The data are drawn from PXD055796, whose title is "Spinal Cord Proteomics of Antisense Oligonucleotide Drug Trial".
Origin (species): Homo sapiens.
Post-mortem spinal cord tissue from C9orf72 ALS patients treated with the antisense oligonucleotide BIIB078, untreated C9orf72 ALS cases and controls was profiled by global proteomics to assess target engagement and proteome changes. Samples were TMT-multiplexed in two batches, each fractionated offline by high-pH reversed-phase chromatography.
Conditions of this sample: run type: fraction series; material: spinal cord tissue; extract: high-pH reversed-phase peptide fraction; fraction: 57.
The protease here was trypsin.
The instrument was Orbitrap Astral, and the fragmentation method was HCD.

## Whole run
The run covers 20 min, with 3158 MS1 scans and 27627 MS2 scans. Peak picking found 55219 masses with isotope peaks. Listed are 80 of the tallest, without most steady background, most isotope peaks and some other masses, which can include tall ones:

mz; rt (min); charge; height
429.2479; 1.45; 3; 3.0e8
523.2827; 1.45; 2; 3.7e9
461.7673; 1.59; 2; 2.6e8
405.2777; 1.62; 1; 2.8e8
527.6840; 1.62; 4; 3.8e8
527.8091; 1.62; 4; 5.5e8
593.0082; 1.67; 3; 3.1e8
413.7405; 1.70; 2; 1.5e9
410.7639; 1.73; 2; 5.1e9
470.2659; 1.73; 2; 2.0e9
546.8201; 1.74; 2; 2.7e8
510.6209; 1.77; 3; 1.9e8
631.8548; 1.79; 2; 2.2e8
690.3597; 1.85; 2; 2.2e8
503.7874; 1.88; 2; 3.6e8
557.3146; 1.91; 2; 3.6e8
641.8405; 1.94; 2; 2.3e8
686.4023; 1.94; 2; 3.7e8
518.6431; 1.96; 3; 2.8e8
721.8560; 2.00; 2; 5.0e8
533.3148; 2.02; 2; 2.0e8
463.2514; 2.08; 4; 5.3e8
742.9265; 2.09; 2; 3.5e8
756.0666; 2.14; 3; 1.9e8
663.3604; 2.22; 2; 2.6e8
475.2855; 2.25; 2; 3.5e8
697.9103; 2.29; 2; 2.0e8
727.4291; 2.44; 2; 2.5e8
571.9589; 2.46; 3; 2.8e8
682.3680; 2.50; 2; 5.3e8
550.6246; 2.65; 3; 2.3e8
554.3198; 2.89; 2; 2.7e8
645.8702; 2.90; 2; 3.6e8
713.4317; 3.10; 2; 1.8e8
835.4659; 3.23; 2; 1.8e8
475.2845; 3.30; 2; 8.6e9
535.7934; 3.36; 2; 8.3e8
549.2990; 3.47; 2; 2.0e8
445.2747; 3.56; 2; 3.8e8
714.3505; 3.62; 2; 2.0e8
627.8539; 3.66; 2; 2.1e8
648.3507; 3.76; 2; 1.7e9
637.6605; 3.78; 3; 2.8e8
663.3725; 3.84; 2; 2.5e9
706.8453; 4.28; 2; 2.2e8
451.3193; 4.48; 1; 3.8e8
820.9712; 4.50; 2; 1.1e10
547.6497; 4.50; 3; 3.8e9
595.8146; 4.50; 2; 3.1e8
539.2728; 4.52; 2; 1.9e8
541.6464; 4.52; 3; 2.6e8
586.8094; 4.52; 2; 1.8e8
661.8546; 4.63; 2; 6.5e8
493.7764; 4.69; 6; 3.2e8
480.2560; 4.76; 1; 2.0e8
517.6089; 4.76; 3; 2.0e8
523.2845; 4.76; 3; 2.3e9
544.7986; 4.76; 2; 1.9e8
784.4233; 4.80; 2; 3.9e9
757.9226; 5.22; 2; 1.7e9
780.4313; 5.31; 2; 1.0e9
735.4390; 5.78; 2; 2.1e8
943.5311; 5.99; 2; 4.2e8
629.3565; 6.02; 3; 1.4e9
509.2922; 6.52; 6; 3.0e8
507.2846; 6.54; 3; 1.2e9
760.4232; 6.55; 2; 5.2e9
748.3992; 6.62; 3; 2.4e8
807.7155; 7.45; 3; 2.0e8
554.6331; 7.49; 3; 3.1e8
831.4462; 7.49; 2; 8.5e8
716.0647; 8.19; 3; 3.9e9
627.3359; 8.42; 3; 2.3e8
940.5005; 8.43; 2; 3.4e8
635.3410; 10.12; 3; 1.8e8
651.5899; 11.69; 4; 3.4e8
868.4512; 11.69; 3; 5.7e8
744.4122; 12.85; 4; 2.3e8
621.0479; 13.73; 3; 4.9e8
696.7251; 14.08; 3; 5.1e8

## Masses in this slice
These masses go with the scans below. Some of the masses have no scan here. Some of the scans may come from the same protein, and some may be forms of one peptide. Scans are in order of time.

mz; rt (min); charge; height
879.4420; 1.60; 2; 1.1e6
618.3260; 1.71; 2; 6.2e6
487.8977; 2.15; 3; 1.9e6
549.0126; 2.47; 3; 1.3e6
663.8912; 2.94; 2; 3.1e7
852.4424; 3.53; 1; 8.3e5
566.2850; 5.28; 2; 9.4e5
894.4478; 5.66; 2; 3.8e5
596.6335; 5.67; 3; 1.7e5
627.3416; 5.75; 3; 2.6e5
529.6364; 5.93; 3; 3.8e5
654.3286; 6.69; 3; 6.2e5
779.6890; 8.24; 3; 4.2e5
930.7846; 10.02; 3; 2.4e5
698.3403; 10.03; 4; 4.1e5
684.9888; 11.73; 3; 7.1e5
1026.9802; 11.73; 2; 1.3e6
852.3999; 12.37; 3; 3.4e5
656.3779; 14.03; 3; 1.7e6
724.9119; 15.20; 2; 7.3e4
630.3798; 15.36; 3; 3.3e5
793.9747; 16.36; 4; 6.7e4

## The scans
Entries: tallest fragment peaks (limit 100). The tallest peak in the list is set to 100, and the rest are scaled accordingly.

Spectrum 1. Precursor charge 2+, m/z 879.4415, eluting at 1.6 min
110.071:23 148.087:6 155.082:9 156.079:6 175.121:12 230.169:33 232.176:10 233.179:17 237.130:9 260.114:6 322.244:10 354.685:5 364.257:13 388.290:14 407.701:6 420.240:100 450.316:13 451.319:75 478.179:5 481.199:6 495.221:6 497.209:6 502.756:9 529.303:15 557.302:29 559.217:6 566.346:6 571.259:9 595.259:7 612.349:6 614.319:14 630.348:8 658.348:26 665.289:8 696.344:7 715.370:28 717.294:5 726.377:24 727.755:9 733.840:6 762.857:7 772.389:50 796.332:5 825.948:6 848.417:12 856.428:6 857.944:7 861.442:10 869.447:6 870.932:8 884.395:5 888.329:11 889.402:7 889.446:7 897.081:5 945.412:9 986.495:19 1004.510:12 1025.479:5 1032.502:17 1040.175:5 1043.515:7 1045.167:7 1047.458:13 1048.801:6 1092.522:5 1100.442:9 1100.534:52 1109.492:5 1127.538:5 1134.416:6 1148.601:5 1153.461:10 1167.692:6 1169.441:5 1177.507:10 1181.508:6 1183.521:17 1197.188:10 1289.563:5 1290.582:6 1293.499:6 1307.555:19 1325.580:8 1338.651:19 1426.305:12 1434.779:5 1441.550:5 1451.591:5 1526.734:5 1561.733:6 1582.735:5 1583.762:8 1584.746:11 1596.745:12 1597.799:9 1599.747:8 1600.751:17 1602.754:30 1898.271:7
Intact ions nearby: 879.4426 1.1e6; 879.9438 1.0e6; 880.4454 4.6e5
Proposed sequence: [TMTpro]-DHTGGPYC[Carbamidomethyl]DK[TMTpro]
Reliability: 99%
Could also be: none close
Protein: Laminin subunit alpha-2 (LAMA2, P24043)
What each peak is:
ion	m/z
imm(H)	110.071
GP internal	155.082
b1	420.240
y1	451.319
GPYC[Carbamidomethyl] internal	478.179
a2	529.303
b2	557.302
y2	566.346
a3	630.348
b3	658.348
b4	715.370
y3	726.377
b5	772.389
b6	869.447
parent-NH3 2+	870.932
y4	889.446
y5	986.495
a7	1004.510
b7	1032.502
y6	1043.515
y7	1100.534
b9-H2O	1289.563
b9	1307.555
y9	1338.651

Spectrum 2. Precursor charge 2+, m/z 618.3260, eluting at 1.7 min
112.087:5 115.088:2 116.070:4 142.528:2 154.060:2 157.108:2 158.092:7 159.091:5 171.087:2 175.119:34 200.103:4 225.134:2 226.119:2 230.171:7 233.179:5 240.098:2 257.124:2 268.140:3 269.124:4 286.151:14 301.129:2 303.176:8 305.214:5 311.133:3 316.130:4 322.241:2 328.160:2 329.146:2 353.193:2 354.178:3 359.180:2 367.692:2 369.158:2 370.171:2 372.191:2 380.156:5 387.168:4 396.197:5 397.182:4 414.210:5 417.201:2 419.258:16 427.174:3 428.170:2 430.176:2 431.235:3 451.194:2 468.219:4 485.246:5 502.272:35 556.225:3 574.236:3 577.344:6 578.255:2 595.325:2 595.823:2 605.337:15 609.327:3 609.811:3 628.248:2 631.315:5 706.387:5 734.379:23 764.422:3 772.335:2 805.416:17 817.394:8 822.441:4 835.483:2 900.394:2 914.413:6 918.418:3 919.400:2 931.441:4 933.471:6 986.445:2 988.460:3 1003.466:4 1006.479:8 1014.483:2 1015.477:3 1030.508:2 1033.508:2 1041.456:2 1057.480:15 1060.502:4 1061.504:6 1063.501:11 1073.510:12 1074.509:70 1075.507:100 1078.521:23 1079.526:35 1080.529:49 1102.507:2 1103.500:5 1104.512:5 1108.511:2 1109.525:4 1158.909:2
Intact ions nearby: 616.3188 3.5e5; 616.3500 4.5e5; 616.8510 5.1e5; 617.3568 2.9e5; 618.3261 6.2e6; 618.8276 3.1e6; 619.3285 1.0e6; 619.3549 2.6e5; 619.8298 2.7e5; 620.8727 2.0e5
Proposed sequence: [TMTpro]-NWEAQQR
Reliability: 99%
Could also be: none close
Protein: Septin-7 (SEPTIN7, Q16181)
What each peak is:
ion	m/z
imm(R-NH3)	112.087
y1-H2O	157.108
y1-NH3	158.092
imm(W)	159.091
y1	175.119
y2-NH3	286.151
y2	303.176
tag ion	305.214
EAQ-H2O internal	311.133
AQQ internal	328.160
EAQ internal	329.146
WEA-H2O internal	369.158
WEA internal	387.168
y3-NH3	414.210
b1	419.258
y3	431.235
y4-NH3	485.246
y4	502.272
a2	577.344
b2	605.337
parent-H2O 2+	609.327
parent-NH3 2+	609.811
y5	631.315
a3	706.387
b3	734.379
b4	805.416
y6	817.394
b5	933.471

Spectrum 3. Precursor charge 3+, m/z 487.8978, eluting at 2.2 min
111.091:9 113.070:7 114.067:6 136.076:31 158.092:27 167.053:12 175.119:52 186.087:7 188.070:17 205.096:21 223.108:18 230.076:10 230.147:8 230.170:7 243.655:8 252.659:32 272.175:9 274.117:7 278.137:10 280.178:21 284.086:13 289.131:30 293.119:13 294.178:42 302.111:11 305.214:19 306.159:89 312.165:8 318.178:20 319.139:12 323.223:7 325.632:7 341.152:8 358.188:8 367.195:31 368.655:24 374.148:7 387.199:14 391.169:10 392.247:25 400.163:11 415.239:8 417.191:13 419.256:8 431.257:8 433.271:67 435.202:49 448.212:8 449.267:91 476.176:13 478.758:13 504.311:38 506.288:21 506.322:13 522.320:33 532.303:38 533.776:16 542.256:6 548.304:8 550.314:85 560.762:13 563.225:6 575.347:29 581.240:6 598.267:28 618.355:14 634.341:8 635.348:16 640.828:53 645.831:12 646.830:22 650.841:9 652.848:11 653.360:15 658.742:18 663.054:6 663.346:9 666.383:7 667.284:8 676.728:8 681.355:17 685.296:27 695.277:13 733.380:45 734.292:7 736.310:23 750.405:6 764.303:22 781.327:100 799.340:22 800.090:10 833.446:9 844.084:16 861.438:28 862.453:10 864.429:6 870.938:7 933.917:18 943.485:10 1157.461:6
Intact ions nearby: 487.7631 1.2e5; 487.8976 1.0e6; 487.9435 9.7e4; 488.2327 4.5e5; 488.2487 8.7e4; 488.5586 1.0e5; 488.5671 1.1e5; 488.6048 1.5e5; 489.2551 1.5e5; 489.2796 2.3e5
Proposed sequence: [TMTpro]-SGTMNS[Dehydrated]YEMR
Reliability: 70%
Could also be: none close
Protein: Calpain-2 catalytic subunit (CAPN2, P17655), if the peptide is right
What each peak is:
ion	m/z
imm(Y)	136.076
y1-NH3	158.092
y1	175.119
y2-NH3	289.131
tag ion	305.214
y2	306.159
y5-NH3 2+	325.632
y6 2+	391.169
b1	392.247
y3-H2O	417.191
b2-H2O	431.257
y3	435.202
b2	449.267
NS[Dehydrated]YE internal	476.176
a3	522.320
b3-H2O	532.303
b3	550.314
y4-NH3	581.240
y4	598.267
a4	653.360
b4-H2O	663.346
y5	667.284
b4	681.355
y6-NH3	764.303
y6	781.327

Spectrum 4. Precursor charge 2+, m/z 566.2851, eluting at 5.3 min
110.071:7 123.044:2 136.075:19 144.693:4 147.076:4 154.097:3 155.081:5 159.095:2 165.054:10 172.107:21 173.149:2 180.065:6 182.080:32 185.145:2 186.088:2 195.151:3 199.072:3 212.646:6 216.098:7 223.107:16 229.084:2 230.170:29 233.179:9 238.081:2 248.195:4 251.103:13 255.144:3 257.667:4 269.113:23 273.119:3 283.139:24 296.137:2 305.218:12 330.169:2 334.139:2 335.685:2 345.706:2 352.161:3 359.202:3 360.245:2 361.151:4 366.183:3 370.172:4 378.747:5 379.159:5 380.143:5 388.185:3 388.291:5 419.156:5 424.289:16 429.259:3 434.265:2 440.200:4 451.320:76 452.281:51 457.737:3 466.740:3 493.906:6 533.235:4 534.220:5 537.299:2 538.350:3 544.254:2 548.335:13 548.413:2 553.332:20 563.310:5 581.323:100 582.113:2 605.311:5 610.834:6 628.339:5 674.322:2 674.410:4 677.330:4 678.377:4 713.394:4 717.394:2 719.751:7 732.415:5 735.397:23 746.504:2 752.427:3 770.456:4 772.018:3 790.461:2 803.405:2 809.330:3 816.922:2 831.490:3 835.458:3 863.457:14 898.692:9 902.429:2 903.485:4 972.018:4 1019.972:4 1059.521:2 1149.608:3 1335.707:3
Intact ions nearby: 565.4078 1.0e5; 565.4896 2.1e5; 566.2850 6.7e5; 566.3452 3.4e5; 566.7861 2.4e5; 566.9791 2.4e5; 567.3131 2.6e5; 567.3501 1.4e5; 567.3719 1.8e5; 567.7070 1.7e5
Proposed sequence: [TMTpro]-FEPGQSY
Reliability: 99%
Could also be: none close
Protein: Collagen alpha-1(VI) chain (COL6A1, P12109)
What each peak is:
ion	m/z
imm(Y)	136.075
PG internal	155.081
y1	182.080
GQ internal	186.088
QS internal	216.098
y2-H2O	251.103
y2	269.113
GQS internal	273.119
PGQ internal	283.139
PGQS internal	370.172
y3-H2O	379.159
y3-NH3	380.143
a1	424.289
b1	452.281
y5-H2O	533.235
y5-NH3	534.220
a2	553.332
b2-H2O	563.310
b2	581.323
b3	678.377
b4-H2O	717.394
b4	735.397
a5	835.458
b5	863.457

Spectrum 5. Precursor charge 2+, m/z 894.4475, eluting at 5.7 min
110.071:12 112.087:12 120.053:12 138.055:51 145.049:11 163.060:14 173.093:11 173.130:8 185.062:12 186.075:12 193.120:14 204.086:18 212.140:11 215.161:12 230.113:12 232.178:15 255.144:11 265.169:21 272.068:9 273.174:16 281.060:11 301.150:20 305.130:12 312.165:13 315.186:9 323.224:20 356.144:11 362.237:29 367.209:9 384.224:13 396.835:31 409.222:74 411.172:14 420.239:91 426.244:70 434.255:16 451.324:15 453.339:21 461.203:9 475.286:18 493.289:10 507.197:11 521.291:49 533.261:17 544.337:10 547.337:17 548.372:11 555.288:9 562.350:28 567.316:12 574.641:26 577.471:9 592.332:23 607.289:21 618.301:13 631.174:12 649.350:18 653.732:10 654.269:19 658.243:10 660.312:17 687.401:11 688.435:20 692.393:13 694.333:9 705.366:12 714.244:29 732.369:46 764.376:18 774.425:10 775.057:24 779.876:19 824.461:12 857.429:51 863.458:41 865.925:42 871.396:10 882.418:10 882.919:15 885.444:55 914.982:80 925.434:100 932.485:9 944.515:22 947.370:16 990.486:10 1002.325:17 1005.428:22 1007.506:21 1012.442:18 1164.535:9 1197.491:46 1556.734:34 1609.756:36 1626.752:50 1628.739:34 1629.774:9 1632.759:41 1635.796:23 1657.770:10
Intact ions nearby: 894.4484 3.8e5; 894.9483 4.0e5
Proposed sequence: [TMTpro]-GLSWDSGPEEPGPR
Reliability: 90%
Could also be: none close
Protein: Inositol 1,4,5-triphosphate receptor associated 1 (IRAG1, Q9Y6F6)
What each peak is:
ion	m/z
imm(R-NH3)	112.087
y2-NH3	255.144
y3-NH3	312.165
PEE internal	356.144
b1	362.237
y4-NH3	409.222
y4	426.244
b3-H2O	544.337
y5	555.288
b3	562.350
b5	863.458
parent-H2O 2+	885.444
y9	925.434
b6-H2O	932.485
b7	1007.506

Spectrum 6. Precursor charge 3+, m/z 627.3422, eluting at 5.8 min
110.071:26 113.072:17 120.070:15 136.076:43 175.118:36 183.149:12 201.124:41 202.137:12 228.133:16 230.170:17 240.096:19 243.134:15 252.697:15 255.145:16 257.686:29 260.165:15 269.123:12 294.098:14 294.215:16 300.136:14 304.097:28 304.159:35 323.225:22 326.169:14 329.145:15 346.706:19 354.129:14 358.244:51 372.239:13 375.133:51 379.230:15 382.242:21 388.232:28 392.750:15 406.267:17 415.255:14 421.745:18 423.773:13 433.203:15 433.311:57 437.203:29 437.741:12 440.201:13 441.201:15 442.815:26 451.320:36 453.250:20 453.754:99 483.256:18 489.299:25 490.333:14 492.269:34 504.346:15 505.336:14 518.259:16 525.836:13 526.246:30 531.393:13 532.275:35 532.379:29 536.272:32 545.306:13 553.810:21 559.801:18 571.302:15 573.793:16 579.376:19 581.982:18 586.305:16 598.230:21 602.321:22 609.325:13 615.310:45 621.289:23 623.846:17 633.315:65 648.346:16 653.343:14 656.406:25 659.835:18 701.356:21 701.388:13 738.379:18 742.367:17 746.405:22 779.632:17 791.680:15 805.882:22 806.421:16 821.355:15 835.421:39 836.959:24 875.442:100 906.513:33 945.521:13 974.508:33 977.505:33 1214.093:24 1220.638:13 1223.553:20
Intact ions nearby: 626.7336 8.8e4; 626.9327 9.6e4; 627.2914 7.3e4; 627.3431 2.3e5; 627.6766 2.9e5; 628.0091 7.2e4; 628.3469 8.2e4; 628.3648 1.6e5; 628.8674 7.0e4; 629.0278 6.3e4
Proposed sequence: K[TMTpro]VAGMDVELTVEER
Reliability: 75%
Could also be: [TMTpro]-KVAGMDVELTVEER (prob. 20%)
The doubt is over which residue is modified.
Protein: 14-3-3 protein epsilon (YWHAE, P62258)
What each peak is for the first candidate:
ion	m/z
y1	175.118
VAG internal	228.133
b2-H2O 2+	257.686
GMD internal	304.097
y2	304.159
AGMD internal	375.133
y3	433.203
b6 2+	453.754
y4	532.275
b2	532.379
y9-H2O 2+	536.272
y5-H2O	615.310
y5	633.315
y6	746.405
y7	875.442
b6	906.513
y8	974.508

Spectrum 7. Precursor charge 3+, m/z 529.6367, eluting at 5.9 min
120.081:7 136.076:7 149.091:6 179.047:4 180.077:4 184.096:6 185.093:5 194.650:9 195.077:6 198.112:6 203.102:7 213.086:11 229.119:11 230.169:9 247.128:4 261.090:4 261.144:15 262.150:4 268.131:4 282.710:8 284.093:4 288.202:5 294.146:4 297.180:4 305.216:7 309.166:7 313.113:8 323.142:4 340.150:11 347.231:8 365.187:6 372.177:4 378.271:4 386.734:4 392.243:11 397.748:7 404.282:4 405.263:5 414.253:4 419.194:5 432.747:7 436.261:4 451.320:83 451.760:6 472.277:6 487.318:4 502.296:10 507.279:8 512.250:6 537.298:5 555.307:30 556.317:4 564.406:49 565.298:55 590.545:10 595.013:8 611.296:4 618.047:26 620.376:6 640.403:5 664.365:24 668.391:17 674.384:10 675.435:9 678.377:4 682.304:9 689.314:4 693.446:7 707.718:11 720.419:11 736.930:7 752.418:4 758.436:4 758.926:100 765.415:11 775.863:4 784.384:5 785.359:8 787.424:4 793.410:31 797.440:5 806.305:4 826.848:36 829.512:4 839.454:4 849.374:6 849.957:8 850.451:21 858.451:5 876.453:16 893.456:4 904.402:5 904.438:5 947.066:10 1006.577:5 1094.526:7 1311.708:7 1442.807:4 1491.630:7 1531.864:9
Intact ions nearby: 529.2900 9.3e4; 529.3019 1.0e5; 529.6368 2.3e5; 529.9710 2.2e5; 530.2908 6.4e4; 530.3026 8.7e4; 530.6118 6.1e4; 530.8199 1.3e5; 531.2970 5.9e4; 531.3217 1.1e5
Proposed sequence: [TMTpro]-Q[Deamidated]MVETELK[TMTpro]
Reliability: 98%
Could also be: none close
Protein: 14-3-3 protein epsilon (YWHAE, P62258)
What each peak is:
ion	m/z
y2 2+	282.710
tag ion	305.216
y3 2+	347.231
y4 2+	397.748
y1	451.320
a2	537.298
y2	564.406
b2	565.298
b3	664.365
y3-H2O	675.435
y3	693.446
a4	765.415
b4	793.410
b5-H2O	876.453

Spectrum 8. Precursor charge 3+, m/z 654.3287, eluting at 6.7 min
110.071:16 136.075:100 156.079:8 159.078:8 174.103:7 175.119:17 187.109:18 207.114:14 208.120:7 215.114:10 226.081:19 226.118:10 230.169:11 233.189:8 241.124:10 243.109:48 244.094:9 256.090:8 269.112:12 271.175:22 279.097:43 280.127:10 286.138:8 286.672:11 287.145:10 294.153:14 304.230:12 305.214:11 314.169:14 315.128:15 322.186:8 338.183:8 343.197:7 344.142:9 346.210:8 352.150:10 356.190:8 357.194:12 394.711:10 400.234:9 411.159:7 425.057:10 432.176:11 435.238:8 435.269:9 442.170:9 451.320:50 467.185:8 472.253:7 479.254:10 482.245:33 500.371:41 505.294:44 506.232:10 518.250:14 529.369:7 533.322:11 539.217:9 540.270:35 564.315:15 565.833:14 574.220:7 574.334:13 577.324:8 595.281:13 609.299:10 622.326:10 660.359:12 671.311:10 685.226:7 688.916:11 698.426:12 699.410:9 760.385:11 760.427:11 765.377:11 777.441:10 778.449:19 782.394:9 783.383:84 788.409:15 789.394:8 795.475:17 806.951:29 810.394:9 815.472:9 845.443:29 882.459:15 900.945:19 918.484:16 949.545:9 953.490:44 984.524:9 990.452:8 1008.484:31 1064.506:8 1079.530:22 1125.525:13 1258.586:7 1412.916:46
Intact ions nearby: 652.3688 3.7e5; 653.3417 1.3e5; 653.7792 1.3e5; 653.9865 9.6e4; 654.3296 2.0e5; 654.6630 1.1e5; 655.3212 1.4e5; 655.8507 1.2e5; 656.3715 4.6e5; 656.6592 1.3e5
Proposed sequence: [TMTpro]-AEYDVAYGESHLFR
Reliability: 99%
Could also be: none close
Protein: Collagen alpha-1(VI) chain (COL6A1, P12109)
What each peak is:
ion	m/z
imm(H)	110.071
imm(Y)	136.075
y1	175.119
DVA internal	286.138
y4 2+	286.672
tag ion	305.214
y2	322.186
SHL internal	338.183
y6 2+	394.711
y3	435.269
b2	505.294
y9 2+	540.270
b4-H2O	765.377
b4	783.383
y6	788.409
y7	845.443
b5	882.459
b6	953.490
y8	1008.484
y9	1079.530

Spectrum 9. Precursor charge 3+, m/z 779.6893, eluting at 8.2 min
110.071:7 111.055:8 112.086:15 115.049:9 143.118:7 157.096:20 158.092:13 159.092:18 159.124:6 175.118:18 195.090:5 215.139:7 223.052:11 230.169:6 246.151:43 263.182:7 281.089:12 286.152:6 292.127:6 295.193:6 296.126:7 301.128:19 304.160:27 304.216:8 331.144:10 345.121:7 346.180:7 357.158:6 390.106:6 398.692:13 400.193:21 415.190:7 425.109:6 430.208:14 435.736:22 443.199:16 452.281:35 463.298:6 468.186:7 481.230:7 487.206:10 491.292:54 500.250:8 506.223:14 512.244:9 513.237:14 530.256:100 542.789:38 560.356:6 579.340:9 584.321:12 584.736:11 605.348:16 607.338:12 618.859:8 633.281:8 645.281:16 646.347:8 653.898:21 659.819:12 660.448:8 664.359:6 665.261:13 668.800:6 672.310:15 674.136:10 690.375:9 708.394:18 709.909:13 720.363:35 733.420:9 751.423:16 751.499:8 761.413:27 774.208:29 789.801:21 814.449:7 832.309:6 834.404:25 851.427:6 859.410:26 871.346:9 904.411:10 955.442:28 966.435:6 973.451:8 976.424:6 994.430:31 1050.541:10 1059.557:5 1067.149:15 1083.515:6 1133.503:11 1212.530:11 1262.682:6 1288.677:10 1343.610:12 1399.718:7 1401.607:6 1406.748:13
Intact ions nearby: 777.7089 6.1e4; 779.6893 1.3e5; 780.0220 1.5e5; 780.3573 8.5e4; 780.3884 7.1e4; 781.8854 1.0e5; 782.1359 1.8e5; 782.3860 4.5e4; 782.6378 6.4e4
Proposed sequence: [TMTpro]-WNDNC[Carbamidomethyl]PSWNTIDPEER
Reliability: 99%
Could also be: none close
Protein: Calpain-2 catalytic subunit (CAPN2, P17655)
What each peak is:
ion	m/z
imm(R-NH3)	112.086
y1-NH3	158.092
imm(W)	159.092
y1	175.118
y2-H2O	286.152
y2	304.160
C[Carbamidomethyl]PS internal	345.121
DNC[Carbamidomethyl] internal	390.106
y3-H2O	415.190
y7 2+	430.208
a1	463.298
b1	491.292
y4-H2O	512.244
y4	530.256
y5	645.281
y11 2+	672.310
b3	720.363
b4	834.404
y7	859.410
y8-H2O	955.442
a5	966.435
y8	973.451
b5-H2O	976.424
b5	994.430
y11	1343.610

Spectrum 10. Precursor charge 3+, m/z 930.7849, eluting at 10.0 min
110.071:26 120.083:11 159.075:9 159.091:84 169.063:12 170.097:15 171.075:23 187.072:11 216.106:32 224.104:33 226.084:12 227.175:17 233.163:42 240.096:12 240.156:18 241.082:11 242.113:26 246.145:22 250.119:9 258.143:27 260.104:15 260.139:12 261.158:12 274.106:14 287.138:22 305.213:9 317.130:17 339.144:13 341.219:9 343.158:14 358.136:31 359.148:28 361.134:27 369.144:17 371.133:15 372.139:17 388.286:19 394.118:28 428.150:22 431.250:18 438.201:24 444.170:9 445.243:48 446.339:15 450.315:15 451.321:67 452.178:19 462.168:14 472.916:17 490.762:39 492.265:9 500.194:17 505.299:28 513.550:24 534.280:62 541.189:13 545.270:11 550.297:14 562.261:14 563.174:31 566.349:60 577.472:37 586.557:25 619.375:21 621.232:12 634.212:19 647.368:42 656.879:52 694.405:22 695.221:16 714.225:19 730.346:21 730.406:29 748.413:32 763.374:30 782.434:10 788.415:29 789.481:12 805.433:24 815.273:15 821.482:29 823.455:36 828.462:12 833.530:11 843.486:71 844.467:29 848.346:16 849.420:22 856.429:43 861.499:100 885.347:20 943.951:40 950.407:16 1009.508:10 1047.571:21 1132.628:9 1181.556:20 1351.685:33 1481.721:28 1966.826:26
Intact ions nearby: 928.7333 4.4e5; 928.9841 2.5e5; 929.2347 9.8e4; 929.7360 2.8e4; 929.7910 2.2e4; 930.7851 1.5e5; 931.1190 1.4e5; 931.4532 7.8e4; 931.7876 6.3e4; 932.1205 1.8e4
Proposed sequence: [TMTpro]-DNLTLWTSDMQGDGEEQN[Deamidated]K[TMTpro]
Reliability: 99%
Could also be: none close
Protein: 14-3-3 protein epsilon (YWHAE, P62258)
What each peak is:
ion	m/z
imm(W)	159.091
tag ion	305.213
QGDG internal	358.136
GEEQ internal	444.170
y1	451.321
b2	534.280
y2	566.349
a3	619.375
b3	647.368
y3	694.405
b4-H2O	730.406
b4	748.413
y4-H2O	805.433
y4	823.455
b5-H2O	843.486
b5-NH3	844.467
b5	861.499
y6	1009.508
b6	1047.571
y8	1181.556
b10	1481.721

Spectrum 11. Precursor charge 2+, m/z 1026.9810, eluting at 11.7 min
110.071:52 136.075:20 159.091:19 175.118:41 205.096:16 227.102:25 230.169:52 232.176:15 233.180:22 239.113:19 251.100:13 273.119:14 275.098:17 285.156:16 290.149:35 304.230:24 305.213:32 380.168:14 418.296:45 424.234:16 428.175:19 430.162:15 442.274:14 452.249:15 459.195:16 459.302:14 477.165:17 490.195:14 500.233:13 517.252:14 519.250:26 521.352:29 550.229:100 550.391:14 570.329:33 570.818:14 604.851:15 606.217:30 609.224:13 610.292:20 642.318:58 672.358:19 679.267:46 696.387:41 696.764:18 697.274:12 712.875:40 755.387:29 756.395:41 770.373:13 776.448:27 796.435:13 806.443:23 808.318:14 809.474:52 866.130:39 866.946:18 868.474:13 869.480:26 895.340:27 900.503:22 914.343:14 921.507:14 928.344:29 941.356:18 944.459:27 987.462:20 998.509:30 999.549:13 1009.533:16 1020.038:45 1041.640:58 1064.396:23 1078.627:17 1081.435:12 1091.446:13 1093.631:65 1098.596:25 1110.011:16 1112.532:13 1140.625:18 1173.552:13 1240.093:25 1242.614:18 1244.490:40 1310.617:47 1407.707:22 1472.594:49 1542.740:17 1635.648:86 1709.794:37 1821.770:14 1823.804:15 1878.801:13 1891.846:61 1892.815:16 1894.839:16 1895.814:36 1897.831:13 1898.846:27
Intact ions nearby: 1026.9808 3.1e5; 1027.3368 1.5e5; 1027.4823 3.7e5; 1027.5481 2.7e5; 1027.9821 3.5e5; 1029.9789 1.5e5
Proposed sequence: [TMTpro]-LYDIYWSEEMEDR
Reliability: 99%
Could also be: none close
Protein: Ribonuclease inhibitor (RNH1, P13489)
What each peak is:
ion	m/z
imm(Y)	136.075
imm(W)	159.091
y1	175.118
y2-NH3	273.119
y2	290.149
tag ion	305.213
b1	418.296
SEEM internal	477.165
y4	550.229
y5	679.267
b3	696.387
y6	808.318
b4	809.474
y7	895.340
y8-NH3	1064.396
y8	1081.435
b6-H2O	1140.625
y9	1244.490
y11	1472.594
y12	1635.648

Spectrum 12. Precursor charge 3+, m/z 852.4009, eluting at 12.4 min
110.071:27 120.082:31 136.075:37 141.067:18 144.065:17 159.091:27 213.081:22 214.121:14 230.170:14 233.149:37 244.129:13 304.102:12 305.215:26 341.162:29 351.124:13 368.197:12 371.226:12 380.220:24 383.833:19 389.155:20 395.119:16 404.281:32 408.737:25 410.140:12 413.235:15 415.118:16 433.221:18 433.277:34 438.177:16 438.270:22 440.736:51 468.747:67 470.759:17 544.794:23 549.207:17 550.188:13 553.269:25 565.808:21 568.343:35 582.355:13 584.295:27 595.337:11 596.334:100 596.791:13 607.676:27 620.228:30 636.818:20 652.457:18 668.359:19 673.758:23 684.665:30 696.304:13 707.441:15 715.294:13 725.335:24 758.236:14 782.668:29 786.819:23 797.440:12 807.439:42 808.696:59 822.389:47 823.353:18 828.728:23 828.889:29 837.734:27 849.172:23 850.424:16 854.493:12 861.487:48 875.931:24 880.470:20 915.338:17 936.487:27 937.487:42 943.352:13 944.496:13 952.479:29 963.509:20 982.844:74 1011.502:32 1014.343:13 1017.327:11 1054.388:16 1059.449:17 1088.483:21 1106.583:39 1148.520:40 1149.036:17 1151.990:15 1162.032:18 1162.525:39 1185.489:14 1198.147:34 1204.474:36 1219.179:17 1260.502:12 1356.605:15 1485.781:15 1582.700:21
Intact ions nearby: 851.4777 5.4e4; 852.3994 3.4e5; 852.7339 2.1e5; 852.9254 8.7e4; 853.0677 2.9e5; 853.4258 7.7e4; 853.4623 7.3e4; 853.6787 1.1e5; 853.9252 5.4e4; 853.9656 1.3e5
Proposed sequence: [TMTpro]-QYPWGVAEVENGEHC[Carbamidomethyl]DFTI
Reliability: 40%
Could also be: none close
Protein: Septin-7 (SEPTIN7, Q16181), if the peptide is right
What each peak is:
ion	m/z
imm(H)	110.071
imm(F)	120.082
imm(Y)	136.075
imm(W)	159.091
y2	233.149
tag ion	305.215
PWG internal	341.162
y3	380.220
b1	433.277
a2	568.343
b2	596.334
b5	936.487
b16 2+	1088.483
b7	1106.583
b17 2+	1162.032
b17 2+ iso1	1162.525
y10-NH3	1204.474

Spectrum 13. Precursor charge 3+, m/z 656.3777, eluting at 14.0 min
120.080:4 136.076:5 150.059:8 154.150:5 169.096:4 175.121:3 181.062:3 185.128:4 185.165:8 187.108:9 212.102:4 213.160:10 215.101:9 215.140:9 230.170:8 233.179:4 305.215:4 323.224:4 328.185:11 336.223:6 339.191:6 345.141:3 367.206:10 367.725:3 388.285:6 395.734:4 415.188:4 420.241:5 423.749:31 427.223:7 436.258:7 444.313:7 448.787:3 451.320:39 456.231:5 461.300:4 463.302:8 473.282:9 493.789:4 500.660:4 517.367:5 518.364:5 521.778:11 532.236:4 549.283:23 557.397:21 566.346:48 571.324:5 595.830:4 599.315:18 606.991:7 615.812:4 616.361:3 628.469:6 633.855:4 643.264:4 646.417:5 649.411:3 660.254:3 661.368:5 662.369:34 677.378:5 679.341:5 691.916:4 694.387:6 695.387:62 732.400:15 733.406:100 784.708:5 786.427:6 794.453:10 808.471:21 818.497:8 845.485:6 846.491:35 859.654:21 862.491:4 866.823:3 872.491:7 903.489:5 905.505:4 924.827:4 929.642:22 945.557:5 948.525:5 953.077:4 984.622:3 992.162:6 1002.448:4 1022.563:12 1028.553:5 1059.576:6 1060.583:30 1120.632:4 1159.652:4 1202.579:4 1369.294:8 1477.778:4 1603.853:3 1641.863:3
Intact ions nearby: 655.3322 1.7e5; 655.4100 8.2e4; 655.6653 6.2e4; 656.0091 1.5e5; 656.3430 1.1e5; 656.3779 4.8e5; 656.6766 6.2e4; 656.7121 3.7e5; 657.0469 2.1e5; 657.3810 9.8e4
Proposed sequence: [TMTpro]-DELALVDVLEDK[TMTpro]
Reliability: 70%
Could also be: [TMTpro]-DELALVDVIEDK[TMTpro] (prob. 30%)
I/L variants: identical fragment masses.
Protein: L-lactate dehydrogenase B chain (LDHB, P07195) (or a close relative)
What each peak is for the first candidate:
ion	m/z
LA internal	185.128
LV-CO internal	185.165
VD-CO internal	187.108
LV internal	213.160
VD internal	215.101
tag ion	305.215
LVD internal	328.185
y3-H2O 2+	339.191
y4-H2O 2+	395.734
b1	420.241
y1	451.320
b2	549.283
y2	566.346
b3	662.369
y3-H2O	677.378
y3	695.387
b4	733.406
y4	808.471
a5	818.497
b5	846.491
b6	945.557
y6	1022.563
b7	1060.583
b8	1159.652

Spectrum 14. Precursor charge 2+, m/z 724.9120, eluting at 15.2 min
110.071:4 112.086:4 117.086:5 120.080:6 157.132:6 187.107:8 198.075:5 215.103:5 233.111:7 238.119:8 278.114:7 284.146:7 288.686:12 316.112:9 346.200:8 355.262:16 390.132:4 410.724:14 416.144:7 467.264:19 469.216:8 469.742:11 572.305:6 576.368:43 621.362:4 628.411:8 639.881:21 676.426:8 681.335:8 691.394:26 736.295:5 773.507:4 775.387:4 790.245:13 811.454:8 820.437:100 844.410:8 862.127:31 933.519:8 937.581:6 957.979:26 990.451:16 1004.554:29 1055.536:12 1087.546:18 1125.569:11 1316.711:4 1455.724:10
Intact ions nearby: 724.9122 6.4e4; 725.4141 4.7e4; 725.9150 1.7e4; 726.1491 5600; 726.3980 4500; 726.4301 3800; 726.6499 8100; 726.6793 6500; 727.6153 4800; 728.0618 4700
Proposed sequence: [TMTpro]-SLADELALVDV
Reliability: 99%
Could also be: none close
Protein: L-lactate dehydrogenase B chain (LDHB, P07195)
What each peak is:
ion	m/z
y2-H2O	215.103
y2	233.111
ADE internal	316.112
b3	576.368
b4	691.394
b5	820.437
b6	933.519
b7	1004.554

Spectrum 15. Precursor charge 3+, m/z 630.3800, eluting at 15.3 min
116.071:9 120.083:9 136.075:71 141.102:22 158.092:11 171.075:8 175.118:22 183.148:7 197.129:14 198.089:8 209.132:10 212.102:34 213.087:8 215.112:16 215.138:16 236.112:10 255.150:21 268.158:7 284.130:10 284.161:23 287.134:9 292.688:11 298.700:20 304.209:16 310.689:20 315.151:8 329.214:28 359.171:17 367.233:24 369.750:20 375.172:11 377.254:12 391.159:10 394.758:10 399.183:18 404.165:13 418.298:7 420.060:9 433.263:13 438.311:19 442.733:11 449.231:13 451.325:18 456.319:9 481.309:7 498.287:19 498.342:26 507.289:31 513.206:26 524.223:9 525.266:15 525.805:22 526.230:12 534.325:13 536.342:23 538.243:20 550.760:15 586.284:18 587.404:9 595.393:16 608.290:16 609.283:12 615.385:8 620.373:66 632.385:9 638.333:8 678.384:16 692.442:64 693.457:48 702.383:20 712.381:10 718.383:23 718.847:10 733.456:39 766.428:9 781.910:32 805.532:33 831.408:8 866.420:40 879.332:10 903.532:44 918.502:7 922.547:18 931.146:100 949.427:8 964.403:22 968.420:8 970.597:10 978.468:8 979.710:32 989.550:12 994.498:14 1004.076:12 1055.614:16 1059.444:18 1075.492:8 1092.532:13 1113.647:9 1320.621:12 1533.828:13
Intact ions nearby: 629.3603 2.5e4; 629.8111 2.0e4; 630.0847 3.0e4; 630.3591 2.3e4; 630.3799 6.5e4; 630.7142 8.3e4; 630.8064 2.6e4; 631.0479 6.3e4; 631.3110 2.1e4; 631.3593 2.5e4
Proposed sequence: [TMTpro]-AMLLTSYLPPPLLR
Reliability: 99%
Could also be: none close
Protein: LETM1 domain-containing protein 1 (LETMD1, Q6P1Q0)
What each peak is:
ion	m/z
imm(Y)	136.075
y1-NH3	158.092
y1	175.118
y4-NH3	481.309
y4	498.342
b2	507.289
y5	595.393
b3	620.373
y6	692.442
b4	733.456
y7	805.532
b6-H2O	903.532
y9	1055.614

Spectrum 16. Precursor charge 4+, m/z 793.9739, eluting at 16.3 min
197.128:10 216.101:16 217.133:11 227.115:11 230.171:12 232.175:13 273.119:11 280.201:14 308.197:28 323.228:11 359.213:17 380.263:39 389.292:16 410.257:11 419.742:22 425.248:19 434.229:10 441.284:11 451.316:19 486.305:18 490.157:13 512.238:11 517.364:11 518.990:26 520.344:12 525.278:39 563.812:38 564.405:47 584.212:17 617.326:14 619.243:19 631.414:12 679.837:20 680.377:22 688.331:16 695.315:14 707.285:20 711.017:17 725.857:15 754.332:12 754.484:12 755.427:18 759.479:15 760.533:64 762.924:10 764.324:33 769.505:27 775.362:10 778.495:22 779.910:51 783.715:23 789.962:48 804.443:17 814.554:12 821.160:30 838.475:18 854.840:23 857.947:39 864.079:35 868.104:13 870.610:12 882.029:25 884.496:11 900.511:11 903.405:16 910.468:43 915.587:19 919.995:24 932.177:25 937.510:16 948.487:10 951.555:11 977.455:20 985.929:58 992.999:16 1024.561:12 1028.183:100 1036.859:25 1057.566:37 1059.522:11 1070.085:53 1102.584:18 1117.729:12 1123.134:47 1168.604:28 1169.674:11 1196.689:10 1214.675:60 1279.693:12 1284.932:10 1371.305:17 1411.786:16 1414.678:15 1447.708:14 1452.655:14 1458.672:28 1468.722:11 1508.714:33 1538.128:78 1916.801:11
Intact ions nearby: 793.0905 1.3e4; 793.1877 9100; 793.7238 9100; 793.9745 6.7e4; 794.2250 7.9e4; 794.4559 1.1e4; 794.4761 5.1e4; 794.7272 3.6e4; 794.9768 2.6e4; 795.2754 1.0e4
Proposed sequence: [TMTpro]-YR[Deamidated]NVLNSQNLQPPIIPLFPVIK[TMTpro]
Reliability: 55%
Could also be: none close
Protein: Rap guanine nucleotide exchange factor 2 (RAPGEF2, Q9Y4G8), if the peptide is right
What each peak is:
ion	m/z
b4 2+	419.742
y1	451.316
y2	564.405
y4	760.533
y11 2+	769.505
b4	838.475
b5	951.555
y7	1117.729

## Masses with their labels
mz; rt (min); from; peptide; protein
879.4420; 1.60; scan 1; [TMTpro]-DHTGGPYC[Carbamidomethyl]DK[TMTpro]; LAMA2
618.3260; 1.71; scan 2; [TMTpro]-NWEAQQR; SEPTIN7
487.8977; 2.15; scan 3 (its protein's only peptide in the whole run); [TMTpro]-SGTMNS[Dehydrated]YEMR (uncertain); CAPN2, if the peptide is right (rests on one peptide)
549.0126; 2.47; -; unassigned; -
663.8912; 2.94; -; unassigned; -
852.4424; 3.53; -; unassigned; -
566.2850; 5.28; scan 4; [TMTpro]-FEPGQSY; COL6A1
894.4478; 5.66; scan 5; [TMTpro]-GLSWDSGPEEPGPR; IRAG1
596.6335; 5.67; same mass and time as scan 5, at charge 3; [TMTpro]-GLSWDSGPEEPGPR; IRAG1
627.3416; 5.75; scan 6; K[TMTpro]VAGMDVELTVEER (site uncertain); YWHAE
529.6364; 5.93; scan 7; [TMTpro]-Q[Deamidated]MVETELK[TMTpro]; YWHAE
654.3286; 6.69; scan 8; [TMTpro]-AEYDVAYGESHLFR; COL6A1
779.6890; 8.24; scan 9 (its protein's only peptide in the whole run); [TMTpro]-WNDNC[Carbamidomethyl]PSWNTIDPEER; CAPN2 (rests on one peptide)
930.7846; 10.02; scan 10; [TMTpro]-DNLTLWTSDMQGDGEEQN[Deamidated]K[TMTpro]; YWHAE
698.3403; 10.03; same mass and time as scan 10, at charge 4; [TMTpro]-DNLTLWTSDMQGDGEEQN[Deamidated]K[TMTpro]; YWHAE
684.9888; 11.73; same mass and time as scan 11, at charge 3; [TMTpro]-LYDIYWSEEMEDR; RNH1
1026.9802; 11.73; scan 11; [TMTpro]-LYDIYWSEEMEDR; RNH1
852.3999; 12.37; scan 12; [TMTpro]-QYPWGVAEVENGEHC[Carbamidomethyl]DFTI (only a guess); SEPTIN7, if the peptide is right
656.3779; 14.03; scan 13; [TMTpro]-DELALVDVLEDK[TMTpro] (I or L uncertain); LDHB (or a close relative)
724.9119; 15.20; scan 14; [TMTpro]-SLADELALVDV; LDHB
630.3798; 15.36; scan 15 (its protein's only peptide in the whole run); [TMTpro]-AMLLTSYLPPPLLR; LETMD1 (rests on one peptide)
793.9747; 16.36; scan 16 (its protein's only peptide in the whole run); [TMTpro]-YR[Deamidated]NVLNSQNLQPPIIPLFPVIK[TMTpro] (uncertain); RAPGEF2, if the peptide is right (rests on one peptide)

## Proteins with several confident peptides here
- Scans 4 and 8: 2 peptides of Collagen alpha-1(VI) chain (COL6A1, P12109). These scans cover residues 653-659 and 992-1005 of its 1028 residues.
- Scans 6, 7 and 10: 3 peptides of 14-3-3 protein epsilon (YWHAE, P62258). These scans cover residues 29-42, 87-94 and 226-244 of its 255 residues.
- Scans 13 and 14: 2 peptides of L-lactate dehydrogenase B chain (LDHB, P07195). These scans cover residues 44-58 of its 334 residues. 1 of the peptides could also come from a close relative.